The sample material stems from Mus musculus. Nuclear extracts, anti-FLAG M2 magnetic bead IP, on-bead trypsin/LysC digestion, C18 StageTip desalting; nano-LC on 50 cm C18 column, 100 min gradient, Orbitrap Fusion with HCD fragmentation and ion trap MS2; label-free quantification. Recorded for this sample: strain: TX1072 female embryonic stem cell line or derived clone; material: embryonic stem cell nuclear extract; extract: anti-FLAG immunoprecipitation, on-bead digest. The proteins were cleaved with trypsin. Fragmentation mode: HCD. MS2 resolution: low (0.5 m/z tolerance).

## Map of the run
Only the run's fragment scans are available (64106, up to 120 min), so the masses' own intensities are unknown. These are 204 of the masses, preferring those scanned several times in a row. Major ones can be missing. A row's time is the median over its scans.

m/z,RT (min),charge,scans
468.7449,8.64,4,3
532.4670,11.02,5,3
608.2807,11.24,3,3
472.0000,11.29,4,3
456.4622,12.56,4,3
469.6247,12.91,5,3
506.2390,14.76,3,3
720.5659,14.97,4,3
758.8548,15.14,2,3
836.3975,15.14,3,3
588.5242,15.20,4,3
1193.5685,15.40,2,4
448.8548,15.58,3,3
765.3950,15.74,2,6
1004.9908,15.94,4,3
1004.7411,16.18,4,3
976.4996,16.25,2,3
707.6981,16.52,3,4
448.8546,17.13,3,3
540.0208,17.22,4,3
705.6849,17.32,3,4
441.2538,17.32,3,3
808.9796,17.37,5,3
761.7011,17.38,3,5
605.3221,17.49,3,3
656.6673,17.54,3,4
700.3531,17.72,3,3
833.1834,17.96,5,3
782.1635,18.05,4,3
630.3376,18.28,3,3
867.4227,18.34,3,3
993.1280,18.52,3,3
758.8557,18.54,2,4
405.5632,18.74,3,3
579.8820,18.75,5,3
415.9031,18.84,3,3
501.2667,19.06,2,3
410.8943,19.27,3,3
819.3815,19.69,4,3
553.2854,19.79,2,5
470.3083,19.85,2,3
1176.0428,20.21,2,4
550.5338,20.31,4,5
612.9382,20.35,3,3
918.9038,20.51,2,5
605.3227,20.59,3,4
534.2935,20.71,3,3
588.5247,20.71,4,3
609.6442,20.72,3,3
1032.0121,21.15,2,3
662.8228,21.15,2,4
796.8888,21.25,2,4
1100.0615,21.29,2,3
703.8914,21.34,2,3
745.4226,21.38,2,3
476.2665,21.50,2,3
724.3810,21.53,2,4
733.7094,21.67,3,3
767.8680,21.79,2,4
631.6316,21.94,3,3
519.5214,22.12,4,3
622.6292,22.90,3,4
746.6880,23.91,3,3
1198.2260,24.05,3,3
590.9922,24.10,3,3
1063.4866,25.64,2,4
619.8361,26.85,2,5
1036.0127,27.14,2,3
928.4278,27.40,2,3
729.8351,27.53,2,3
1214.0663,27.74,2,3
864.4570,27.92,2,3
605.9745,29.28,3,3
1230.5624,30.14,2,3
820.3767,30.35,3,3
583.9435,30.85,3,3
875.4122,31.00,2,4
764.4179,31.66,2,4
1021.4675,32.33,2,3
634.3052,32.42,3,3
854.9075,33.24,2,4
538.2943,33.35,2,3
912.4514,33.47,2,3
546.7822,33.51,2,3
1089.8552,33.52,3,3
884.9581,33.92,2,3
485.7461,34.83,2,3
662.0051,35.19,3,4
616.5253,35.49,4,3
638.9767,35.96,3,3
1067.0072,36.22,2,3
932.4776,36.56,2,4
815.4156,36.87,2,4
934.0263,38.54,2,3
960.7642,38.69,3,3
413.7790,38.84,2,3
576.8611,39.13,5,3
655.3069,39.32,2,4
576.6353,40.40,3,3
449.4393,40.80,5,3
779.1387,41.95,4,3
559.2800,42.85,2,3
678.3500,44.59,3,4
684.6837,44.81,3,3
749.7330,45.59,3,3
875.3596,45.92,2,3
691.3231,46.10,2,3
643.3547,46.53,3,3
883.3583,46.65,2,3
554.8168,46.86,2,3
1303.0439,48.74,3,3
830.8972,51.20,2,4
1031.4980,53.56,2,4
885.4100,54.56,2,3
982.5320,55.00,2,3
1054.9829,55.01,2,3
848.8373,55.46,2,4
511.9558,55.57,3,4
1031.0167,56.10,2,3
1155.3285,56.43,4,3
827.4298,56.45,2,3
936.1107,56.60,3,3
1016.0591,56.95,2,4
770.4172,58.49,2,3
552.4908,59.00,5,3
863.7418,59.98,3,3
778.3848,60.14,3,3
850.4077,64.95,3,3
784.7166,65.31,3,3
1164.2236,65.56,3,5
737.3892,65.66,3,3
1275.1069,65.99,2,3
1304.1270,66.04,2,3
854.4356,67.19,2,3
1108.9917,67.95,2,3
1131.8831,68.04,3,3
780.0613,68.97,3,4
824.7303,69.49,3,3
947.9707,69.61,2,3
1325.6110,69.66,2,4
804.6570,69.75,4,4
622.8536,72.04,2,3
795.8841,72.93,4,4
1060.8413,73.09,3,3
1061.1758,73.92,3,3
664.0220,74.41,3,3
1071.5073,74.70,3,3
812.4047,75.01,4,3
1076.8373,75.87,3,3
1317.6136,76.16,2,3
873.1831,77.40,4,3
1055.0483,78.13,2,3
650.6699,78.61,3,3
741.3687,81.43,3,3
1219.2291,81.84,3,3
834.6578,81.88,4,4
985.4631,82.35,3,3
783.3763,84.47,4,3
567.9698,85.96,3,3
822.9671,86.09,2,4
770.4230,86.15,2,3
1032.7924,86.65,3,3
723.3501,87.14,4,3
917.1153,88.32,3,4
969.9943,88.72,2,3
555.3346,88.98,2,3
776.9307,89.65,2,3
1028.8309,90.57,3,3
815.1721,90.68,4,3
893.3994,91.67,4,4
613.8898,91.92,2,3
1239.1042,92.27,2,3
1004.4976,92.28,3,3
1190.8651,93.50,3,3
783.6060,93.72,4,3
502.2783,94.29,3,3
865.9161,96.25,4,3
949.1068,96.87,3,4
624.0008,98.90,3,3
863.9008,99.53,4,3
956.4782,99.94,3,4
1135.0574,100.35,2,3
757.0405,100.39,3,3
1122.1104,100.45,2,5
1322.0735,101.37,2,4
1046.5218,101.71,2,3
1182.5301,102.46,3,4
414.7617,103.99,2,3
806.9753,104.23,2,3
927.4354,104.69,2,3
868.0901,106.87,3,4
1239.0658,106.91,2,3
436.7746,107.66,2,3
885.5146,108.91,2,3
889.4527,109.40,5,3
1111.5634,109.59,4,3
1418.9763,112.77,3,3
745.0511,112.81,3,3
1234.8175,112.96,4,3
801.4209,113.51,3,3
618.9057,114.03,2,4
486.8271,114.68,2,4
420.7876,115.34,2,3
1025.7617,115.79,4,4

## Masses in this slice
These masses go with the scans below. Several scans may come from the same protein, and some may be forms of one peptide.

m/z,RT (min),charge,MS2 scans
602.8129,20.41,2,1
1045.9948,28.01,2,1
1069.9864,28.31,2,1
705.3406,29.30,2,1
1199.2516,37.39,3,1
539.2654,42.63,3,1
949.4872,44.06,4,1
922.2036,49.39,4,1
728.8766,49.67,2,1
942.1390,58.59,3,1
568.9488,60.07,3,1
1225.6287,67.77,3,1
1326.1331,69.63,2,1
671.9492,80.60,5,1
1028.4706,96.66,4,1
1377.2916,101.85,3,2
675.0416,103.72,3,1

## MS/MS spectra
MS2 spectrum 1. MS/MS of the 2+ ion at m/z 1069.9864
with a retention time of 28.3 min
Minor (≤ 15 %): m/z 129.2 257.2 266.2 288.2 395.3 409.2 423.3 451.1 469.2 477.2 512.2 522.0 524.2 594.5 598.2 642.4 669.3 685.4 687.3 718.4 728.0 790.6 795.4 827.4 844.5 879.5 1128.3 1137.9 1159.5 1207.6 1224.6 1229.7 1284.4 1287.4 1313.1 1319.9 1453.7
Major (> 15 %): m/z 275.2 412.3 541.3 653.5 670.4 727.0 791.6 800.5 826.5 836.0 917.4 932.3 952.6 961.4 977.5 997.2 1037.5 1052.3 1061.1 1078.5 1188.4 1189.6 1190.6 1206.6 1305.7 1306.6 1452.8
Proposed peptides:
1) MSSYAFFVQTC(+47.98)REEHKK 85%
2) another sequence or form 15%
Source protein: High mobility group protein B1 (Hmgb1, P63158) (or a close relative)
Annotation: 129.2 y1-18, 257.2 y2-18, 275.2 y2, 288.2 b3-18, 395.3 y3-17, 412.3 y3, 451.1 b4-18, 469.2 b4, 512.2 a5, 541.3 y4, 653.5 y10^2, 669.3 b6-18, 670.4 y5, 687.3 b6, 727.0 y11^2, 800.5 y12^2, 826.5 y6, 827.4 y6 M+1, 836.0 y13^2, 917.4 y14^2, 961.4 y15^2, 977.5 y7, 1061.1 precursor-18^2, 1078.5 y8, 1189.6 y9-17, 1190.6 y9-17 M+1, 1206.6 y9, 1207.6 y9 M+1, 1305.7 y10, 1306.6 y10 M+1, 1452.8 y11, 1453.7 y11 M+1

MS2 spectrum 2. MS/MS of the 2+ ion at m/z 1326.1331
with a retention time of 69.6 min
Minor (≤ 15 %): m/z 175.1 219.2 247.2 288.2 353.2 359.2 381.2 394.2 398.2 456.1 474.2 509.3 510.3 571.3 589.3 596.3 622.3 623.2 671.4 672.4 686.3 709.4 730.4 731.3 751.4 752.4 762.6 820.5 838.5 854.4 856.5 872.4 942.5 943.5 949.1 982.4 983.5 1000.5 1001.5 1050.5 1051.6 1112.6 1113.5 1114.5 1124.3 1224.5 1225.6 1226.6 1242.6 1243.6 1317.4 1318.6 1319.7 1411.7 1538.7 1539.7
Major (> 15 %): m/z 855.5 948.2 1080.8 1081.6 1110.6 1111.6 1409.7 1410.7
Proposed peptides:
1) STTDSPPWQLEPSDPASPSPSQALR 99%
Source protein: Protein Daple (Ccdc88c, Q6VGS5)
Annotation: 175.1 y1, 288.2 y2, 359.2 y3, 474.2 b5-18, 571.3 b6-18, 589.3 b6, 671.4 y6, 672.4 y6 M+1, 686.3 b7, 838.5 y8-17, 854.4 b8-18, 855.5 y8, 856.5 y8 M+1, 872.4 b8, 942.5 y9, 943.5 y9 M+1, 982.4 b9-18, 1000.5 b9, 1080.8 y20^2, 1110.6 y11, 1111.6 y11 M+1, 1113.5 b10, 1114.5 b10 M+1, 1224.5 b11-18, 1242.6 b11, 1243.6 b11 M+1, 1409.7 y14, 1410.7 y14 M+1, 1538.7 y15, 1539.7 y15 M+1

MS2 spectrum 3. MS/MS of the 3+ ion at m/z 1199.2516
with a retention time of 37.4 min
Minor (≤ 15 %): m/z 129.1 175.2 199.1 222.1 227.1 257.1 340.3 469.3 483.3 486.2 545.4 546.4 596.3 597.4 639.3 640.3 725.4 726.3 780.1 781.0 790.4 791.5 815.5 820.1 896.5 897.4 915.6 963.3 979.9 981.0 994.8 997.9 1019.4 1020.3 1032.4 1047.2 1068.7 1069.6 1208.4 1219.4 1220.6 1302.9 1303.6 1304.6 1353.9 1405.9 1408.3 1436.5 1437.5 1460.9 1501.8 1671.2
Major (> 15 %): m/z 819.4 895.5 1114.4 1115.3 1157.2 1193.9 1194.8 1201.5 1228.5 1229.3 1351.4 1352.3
Proposed peptides:
1) KKPEIEGLPSEGDQEERLGAEPTSETQDELQR 90%
Source protein: Nuclear valosin-containing protein-like (Nvl, Q9DBY8)
Annotation: 129.1 b2^2, 175.2 y1, 257.1 b2, 483.3 b4, 545.4 y4, 546.4 y4 M+1, 596.3 b5, 597.4 b5 M+1, 725.4 b6, 726.3 b6 M+1, 819.4 b15^2, 895.5 b8, 915.6 y16^2, 979.9 y17^2 or b27^3, 1047.2 b19^2, 1302.9 y23^2, 1303.6 y11, 1304.6 y11 M+1, 1351.4 y24^2, 1436.5 y26^2

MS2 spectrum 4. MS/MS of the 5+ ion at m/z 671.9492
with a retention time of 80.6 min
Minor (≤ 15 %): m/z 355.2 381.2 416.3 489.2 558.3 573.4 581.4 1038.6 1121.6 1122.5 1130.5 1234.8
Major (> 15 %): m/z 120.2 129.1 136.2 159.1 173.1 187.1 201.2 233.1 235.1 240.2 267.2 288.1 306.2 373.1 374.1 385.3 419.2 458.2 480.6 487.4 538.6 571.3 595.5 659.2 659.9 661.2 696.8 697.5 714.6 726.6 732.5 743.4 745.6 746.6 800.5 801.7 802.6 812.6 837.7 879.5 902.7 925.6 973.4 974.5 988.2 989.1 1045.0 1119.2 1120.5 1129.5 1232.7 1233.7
Proposed peptides:
1) VMKGVDDLDFFIGDEAIEKPTYATKWPIR via the M+1 peak 90%
Source protein: Actin-related protein 3 (Actr3, Q99JY9)
Annotation: 120.2 F immonium, 136.2 Y immonium, 159.1 W immonium, 288.1 y2, 373.1 b7^2, 385.3 y3, 416.3 b4, 571.3 y4, 659.2 y17^3, 696.8 y18^3, 745.6 b7 or y12^2, 800.5 y6, 837.7 y14^2, 973.4 b9, 974.5 b9 M+1, 988.2 y17^2, 1045.0 y18^2, 1120.5 b10, 1121.6 b10 M+1, 1232.7 y10, 1233.7 y10 M+1

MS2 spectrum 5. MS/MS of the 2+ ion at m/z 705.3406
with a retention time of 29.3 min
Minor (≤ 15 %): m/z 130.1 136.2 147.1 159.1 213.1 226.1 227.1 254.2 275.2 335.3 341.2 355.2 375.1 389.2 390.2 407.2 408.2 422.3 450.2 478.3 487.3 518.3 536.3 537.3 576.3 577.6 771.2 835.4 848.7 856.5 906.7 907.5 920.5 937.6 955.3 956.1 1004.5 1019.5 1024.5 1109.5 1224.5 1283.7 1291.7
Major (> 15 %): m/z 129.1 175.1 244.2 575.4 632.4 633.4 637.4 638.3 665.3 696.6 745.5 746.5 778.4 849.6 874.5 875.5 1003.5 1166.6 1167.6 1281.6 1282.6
Proposed peptides:
1) KDYEEIGPSICR 99%
Source protein: Actin-related protein 3 (Actr3, Q99JY9)
Annotation: 136.2 Y immonium, 175.1 y1, 226.1 b2-18, 244.2 b2, 389.2 b3-18, 390.2 b3-17, 407.2 b3, 478.3 y4, 518.3 b4-18, 536.3 b4, 575.4 y5, 576.3 y5 M+1, 632.4 y6, 633.4 y6 M+1, 637.4 a5, 665.3 b5, 696.6 precursor-18^2, 745.5 y7, 746.5 y7 M+1, 778.4 b6, 835.4 b7, 856.5 y8-18, 874.5 y8, 875.5 y8 M+1, 1003.5 y9, 1004.5 y9 M+1, 1019.5 b9, 1166.6 y10, 1167.6 y10 M+1, 1281.6 y11, 1282.6 y11 M+1

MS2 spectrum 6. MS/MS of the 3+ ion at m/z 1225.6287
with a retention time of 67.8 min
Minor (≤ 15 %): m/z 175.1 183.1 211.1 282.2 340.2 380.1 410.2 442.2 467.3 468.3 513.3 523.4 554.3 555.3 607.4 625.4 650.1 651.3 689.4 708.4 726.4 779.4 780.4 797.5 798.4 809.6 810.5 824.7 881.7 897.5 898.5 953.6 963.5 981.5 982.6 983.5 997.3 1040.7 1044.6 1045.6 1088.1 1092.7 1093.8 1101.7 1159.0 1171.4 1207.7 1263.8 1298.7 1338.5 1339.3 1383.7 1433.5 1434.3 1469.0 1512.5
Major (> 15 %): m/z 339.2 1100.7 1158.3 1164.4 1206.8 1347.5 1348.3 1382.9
Proposed peptides:
1) LAPLQQSATAPALATGCSSGSNPQIQ(+0.98)HFSPTVAPAVR 25%
2) LAPLQQSATAPALATGCSSGSNPQIQHFSPTVAPAVR via the M+1 peak 25%
3) LAPLQQSATAPALATGCSSGSNPQ(+0.98)IQHFSPTVAPAVR 20%
4) LAPLQQSATAPALATGCSSGSN(+0.98)PQIQHFSPTVAPAVR 15%
5) another sequence or form 15%
Source protein: Protein Daple (Ccdc88c, Q6VGS5)
Annotation (top candidate): 175.1 y1, 282.2 b3, 442.2 y4, 513.3 y5, 523.4 b5, 651.3 b6, 809.6 b8, 810.5 y8, 897.5 y9, 898.5 y9 M+1, 963.5 b10-18, 981.5 b10, 982.6 b10 M+1, 1044.6 y10, 1045.6 y10 M+1, 1092.7 y21^2, 1158.3 y35-18^3, 1164.4 y35^3, 1171.4 y23^2, 1206.8 y24^2, 1263.8 y25^2, 1347.5 y27^2, 1382.9 y28^2, 1433.5 b29^2 or y29^2

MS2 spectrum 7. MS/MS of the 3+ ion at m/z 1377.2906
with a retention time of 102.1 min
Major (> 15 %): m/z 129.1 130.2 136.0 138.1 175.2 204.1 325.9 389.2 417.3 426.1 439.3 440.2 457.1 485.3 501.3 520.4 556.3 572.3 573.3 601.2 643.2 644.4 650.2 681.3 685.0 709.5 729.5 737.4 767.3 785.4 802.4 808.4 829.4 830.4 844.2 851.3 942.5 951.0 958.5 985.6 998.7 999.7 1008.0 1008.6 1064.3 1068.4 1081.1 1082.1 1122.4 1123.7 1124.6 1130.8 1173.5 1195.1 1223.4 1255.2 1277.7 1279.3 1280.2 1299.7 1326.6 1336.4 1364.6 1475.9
Proposed peptides:
1) DQGSRHDSEQDN(+0.98)SDNNTIFVQGLGENVTIESVADYFK 25%
2) DQGSRHDSEQDNSDN(+0.98)NTIFVQGLGENVTIESVADYFK 20%
3) DQGSRHDSEQ(+0.98)DNSDNNTIFVQGLGENVTIESVADYFK 20%
4) DQ(+0.98)GSRHDSEQDNSDNNTIFVQGLGENVTIESVADYFK 15%
5) another sequence or form 20%
Source protein: RNA-binding protein FUS (Fus, P56959), if the peptide is right
Annotation (top candidate): 129.1 y1-18, 136.0 Y immonium, 439.3 y3-18, 457.1 y3, 572.3 y4, 643.2 y5, 681.3 b6, 729.5 b13^2, 829.4 y7, 844.2 b15^2, 958.5 y8, 1008.0 b18^2, 1130.8 b20^2, 1195.1 b21^2, 1223.4 b22^2

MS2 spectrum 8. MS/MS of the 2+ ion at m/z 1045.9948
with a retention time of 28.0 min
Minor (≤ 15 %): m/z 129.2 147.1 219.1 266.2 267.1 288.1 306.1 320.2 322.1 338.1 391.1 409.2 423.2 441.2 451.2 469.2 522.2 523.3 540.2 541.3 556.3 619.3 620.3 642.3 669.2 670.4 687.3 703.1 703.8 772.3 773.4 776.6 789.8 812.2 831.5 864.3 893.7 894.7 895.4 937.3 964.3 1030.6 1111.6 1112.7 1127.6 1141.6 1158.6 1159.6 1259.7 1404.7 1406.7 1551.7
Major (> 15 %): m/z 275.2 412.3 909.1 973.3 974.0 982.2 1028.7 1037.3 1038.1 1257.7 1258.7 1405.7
Against scan 1, the neutral mass is about 47.98 Da lighter. Shared peaks include that scan's b4, b6, y2, y3, y4 and y5. Moved by the same mass, divided by the ion's charge: scan 1's y8 to 1030.6, y9 to 1158.6, y10 to 1257.7, y11 to 1404.7, y11^2 to 703.1.
Proposed peptides:
1) MSSYAFFVQTCREEHKK 99%
Source protein: High mobility group protein B1 (Hmgb1, P63158) (or a close relative)
Annotation: 129.2 y1-18, 147.1 y1, 219.1 b2, 275.2 y2, 288.1 b3-18, 306.1 b3, 412.3 y3, 441.2 a4, 451.2 b4-18, 469.2 b4, 522.2 b5-18, 540.2 b5, 541.3 y4, 620.3 y10-18^2, 669.2 b6-18, 670.4 y5, 687.3 b6, 703.1 y11^2, 776.6 y12^2, 812.2 y13^2, 893.7 y14^2, 909.1 b15^2, 937.3 y15^2, 973.3 b16^2, 1030.6 y8, 1037.3 precursor-18^2, 1141.6 y9-17, 1158.6 y9, 1159.6 y9 M+1, 1257.7 y10, 1404.7 y11, 1551.7 y12

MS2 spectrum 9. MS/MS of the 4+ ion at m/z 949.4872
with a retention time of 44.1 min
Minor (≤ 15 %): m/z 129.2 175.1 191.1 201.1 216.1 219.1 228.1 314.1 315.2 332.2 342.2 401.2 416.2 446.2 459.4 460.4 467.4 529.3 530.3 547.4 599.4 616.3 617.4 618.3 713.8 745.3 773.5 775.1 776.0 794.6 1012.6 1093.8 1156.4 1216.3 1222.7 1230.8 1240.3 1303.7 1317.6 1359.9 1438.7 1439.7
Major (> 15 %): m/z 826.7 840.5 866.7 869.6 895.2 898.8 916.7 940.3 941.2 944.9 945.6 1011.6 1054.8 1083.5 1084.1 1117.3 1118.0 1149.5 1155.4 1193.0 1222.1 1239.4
Proposed peptides:
1) MSINTSEGQQLKPGHYVKPNLRPSEAEALAGMPSR via the M+1 peak 85%
2) MSINTSEGQQLKPGHYVKPN(+0.98)LRPSEAEALAGMPSR 10%
Source protein: Protein Daple (Ccdc88c, Q6VGS5)
Annotation (top candidate): 175.1 y1, 191.1 a2, 201.1 b2-18, 219.1 b2, 314.1 b3-18, 332.2 b3, 446.2 b4, 618.3 y6, 745.3 b7-18, 826.7 y23^3, 869.6 y24^3, 898.8 y17^2, 944.9 precursor-18^4, 1011.6 y28^3 or y19^2, 1083.5 y30^3 or b30^3, 1093.8 y20^2, 1117.3 y31^3, 1155.4 y32^3, 1193.0 y33^3, 1222.1 y34^3, 1239.4 y23^2, 1317.6 b12

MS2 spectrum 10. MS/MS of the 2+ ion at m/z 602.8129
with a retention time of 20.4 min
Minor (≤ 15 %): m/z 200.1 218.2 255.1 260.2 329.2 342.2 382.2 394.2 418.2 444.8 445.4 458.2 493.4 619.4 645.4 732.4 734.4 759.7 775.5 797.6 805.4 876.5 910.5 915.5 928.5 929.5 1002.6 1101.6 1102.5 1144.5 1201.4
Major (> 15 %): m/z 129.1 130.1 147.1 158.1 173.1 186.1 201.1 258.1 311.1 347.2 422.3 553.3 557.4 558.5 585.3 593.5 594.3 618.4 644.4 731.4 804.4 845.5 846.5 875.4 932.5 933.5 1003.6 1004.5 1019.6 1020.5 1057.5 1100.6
Proposed peptides:
1) NASSNSSPLSLK 99%
Source protein: Protein Daple (Ccdc88c, Q6VGS5)
Annotation: 129.1 y1-18, 147.1 y1, 158.1 a2, 186.1 b2, 255.1 b3-18, 260.2 y2, 329.2 y3-18, 342.2 b4-18, 347.2 y3, 557.4 y5, 593.5 precursor-18^2, 644.4 y6, 645.4 y6 M+1, 731.4 y7, 732.4 y7 M+1, 845.5 y8, 846.5 y8 M+1, 915.5 y9-17, 932.5 y9, 933.5 y9 M+1, 1002.6 y10-17, 1019.6 y10, 1020.5 y10 M+1

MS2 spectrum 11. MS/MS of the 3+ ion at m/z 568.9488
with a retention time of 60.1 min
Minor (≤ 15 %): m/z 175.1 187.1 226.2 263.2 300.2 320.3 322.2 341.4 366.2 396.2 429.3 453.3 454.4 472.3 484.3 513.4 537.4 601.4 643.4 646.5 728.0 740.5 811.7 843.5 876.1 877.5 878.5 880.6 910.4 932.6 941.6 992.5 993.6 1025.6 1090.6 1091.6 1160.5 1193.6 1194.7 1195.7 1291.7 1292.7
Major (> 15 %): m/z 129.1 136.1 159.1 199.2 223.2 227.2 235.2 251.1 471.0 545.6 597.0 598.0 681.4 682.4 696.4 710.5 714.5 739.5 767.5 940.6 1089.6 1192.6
Proposed peptides:
1) YSYVCPDLVKEFNK 99%
Source protein: Actin-related protein 3 (Actr3, Q99JY9)
Annotation: 129.1 y1-18, 136.1 Y immonium, 223.2 a2, 251.1 b2, 396.2 b3-18, 513.4 b4, 537.4 y4, 545.6 y9^2, 597.0 y10^2, 646.5 y11^2, 728.0 y12^2, 877.5 y7, 878.5 y7 M+1, 992.5 y8, 1089.6 y9, 1090.6 y9 M+1, 1192.6 y10, 1193.6 y10 M+1, 1291.7 y11, 1292.7 y11 M+1

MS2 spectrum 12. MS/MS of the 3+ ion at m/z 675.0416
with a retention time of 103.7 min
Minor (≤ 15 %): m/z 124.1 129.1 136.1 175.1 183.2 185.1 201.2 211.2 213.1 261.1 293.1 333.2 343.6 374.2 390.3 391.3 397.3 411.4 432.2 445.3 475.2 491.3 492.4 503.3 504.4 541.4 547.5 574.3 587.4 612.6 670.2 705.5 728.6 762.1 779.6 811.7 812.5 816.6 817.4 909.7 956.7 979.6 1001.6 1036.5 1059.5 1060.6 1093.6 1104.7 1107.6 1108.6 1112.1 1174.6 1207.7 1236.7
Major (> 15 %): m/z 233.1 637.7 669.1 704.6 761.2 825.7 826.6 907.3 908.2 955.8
Proposed peptides:
1) LPYELAINIFQYLNRR 99%
Source protein: F-box/WD repeat-containing protein 8 (Fbxw8, Q8BIA4)
Annotation: 136.1 Y immonium, 175.1 y1, 183.2 a2, 211.2 b2, 374.2 b3, 475.2 a4, 503.3 b4, 541.4 y4-17, 612.6 y9^2, 637.7 y15^3, 704.6 y11^2, 761.2 y12^2, 816.6 y13-18^2, 825.7 y13^2, 907.3 y14^2, 955.8 y15^2, 979.6 y7-17, 1174.6 b10

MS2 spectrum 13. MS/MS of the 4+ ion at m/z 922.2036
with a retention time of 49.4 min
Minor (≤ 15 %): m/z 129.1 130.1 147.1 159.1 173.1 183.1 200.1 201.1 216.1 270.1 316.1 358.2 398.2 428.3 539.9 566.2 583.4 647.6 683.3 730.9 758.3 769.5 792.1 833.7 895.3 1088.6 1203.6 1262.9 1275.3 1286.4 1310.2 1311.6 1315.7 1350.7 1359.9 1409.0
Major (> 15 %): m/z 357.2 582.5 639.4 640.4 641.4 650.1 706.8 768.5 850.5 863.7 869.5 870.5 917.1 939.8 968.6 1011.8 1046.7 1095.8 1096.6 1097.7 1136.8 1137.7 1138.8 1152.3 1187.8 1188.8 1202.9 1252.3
Proposed peptides: not identified

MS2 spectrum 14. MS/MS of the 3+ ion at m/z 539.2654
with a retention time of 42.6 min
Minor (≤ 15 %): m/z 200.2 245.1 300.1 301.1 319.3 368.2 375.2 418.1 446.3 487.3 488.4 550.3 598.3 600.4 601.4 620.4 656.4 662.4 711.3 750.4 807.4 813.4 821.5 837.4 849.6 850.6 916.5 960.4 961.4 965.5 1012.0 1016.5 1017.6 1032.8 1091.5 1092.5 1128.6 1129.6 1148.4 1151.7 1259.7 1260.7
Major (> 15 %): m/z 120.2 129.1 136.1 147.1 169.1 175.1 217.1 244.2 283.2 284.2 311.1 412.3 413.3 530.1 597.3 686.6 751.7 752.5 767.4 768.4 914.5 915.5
Proposed peptides:
1) IMDQYKFYDPAPK 99%
Source protein: Protein Daple (Ccdc88c, Q6VGS5)
Annotation: 120.2 F immonium, 129.1 y1-18, 136.1 Y immonium, 147.1 y1, 217.1 a2, 244.2 y2, 412.3 y4, 413.3 y4 M+1, 686.6 y11^2 or b11^2, 751.7 y12^2, 837.4 y7, 965.5 y8, 1128.6 y9, 1129.6 y9 M+1

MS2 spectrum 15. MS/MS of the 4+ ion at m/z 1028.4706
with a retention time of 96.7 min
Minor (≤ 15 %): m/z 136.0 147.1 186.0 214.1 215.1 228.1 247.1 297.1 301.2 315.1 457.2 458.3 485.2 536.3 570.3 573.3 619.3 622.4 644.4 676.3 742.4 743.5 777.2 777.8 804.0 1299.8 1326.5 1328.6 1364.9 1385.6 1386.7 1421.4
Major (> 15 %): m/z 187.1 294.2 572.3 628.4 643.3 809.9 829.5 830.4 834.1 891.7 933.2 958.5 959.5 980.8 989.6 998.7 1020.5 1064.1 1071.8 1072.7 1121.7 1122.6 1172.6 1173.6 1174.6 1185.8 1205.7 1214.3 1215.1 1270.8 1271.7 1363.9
Proposed peptides: none found

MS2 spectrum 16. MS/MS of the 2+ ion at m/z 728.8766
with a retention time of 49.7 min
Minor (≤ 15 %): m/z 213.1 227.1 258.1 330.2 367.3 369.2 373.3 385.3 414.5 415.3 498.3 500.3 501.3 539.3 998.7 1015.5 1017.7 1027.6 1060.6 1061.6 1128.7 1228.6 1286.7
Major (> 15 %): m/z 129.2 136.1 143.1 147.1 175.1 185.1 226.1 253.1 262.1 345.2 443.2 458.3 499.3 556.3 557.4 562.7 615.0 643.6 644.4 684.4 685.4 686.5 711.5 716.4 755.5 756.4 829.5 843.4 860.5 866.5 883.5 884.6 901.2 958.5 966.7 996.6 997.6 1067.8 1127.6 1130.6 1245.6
Proposed peptides:
1) GGAGSMLQAPELPTK 99%
Source protein: Tyrosine-protein kinase ABL1 (Abl1, P00520)
Annotation: 129.2 y1-18, 147.1 y1, 330.2 b5, 345.2 y3, 443.2 b6-18, 458.3 y4, 556.3 b7-18, 684.4 y6, 685.4 y6 M+1, 755.5 y7, 756.4 y7 M+1, 866.5 y8-17, 883.5 y8, 884.6 y8 M+1, 996.6 y9, 997.6 y9 M+1, 1127.6 y10, 1128.7 y10 M+1

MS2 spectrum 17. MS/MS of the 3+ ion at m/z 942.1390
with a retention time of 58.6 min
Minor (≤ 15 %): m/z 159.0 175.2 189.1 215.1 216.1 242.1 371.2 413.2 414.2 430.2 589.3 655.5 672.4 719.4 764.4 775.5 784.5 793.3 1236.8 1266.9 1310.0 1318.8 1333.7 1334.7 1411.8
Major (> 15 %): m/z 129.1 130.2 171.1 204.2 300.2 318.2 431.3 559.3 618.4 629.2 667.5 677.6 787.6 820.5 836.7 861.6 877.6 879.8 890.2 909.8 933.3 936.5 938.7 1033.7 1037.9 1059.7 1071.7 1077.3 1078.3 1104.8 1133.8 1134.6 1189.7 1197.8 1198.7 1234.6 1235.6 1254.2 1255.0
Proposed peptides:
1) STELQISNVKFEDVGGNDATLKEVCK 99%
Source protein: Nuclear valosin-containing protein-like (Nvl, Q9DBY8)
Annotation: 129.1 y1-18, 171.1 b2-18, 175.2 y3^2, 189.1 b2, 300.2 b3-18, 318.2 b3, 413.2 b4-18, 431.3 b4, 559.3 b5, 589.3 y5-17 or y11^2, 667.5 y13^2, 672.4 b6, 719.4 y6, 820.5 y7, 836.7 y23^3, 879.8 y24^3, 909.8 b17^2, 936.5 precursor-18^3, 1033.7 y19^2, 1077.3 y20^2, 1133.8 y21^2, 1197.8 y22^2, 1234.6 y12, 1235.6 y12 M+1, 1254.2 y23^2, 1318.8 y24^2, 1333.7 y13, 1334.7 y13 M+1

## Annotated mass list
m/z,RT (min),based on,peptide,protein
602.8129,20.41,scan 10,NASSNSSPLSLK,Ccdc88c
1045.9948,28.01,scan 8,MSSYAFFVQTCREEHKK,Hmgb1 (or a close relative)
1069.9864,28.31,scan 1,MSSYAFFVQTC(+47.98)REEHKK,Hmgb1 (or a close relative)
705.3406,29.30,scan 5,KDYEEIGPSICR,Actr3
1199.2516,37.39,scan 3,KKPEIEGLPSEGDQEERLGAEPTSETQDELQR,Nvl
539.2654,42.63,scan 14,IMDQYKFYDPAPK,Ccdc88c
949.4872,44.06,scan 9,MSINTSEGQQLKPGHYVKPNLRPSEAEALAGMPSR via the M+1 peak,Ccdc88c
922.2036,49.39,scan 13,unlabelled,-
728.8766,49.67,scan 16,GGAGSMLQAPELPTK,Abl1
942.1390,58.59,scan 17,STELQISNVKFEDVGGNDATLKEVCK,Nvl
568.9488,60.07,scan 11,YSYVCPDLVKEFNK,Actr3
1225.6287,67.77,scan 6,LAPLQQSATAPALATGCSSGSNPQIQ(+0.98)HFSPTVAPAVR (modification uncertain),Ccdc88c
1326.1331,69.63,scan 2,STTDSPPWQLEPSDPASPSPSQALR,Ccdc88c
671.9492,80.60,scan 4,VMKGVDDLDFFIGDEAIEKPTYATKWPIR via the M+1 peak,Actr3
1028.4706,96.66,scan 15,unlabelled,-
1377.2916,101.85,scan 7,DQGSRHDSEQDN(+0.98)SDNNTIFVQGLGENVTIESVADYFK (only a guess),"Fus, if the peptide is right"
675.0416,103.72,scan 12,LPYELAINIFQYLNRR,Fbxw8

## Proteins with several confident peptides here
- Scans 2, 6, 9, 10 and 14: 5 peptides of Protein Daple (Ccdc88c, Q6VGS5). These scans cover residues 1379-1391, 1419-1443, 1569-1580, 1727-1761 and 1883-1919 of its 2009 residues.
- Scans 3 and 17: 2 peptides of Nuclear valosin-containing protein-like (Nvl, Q9DBY8). These scans cover residues 253-278 and 498-529 of its 855 residues.
- Scans 4, 5 and 11: 3 peptides of Actin-related protein 3 (Actr3, Q99JY9). These scans cover residues 51-79, 231-244 and 398-409 of its 418 residues.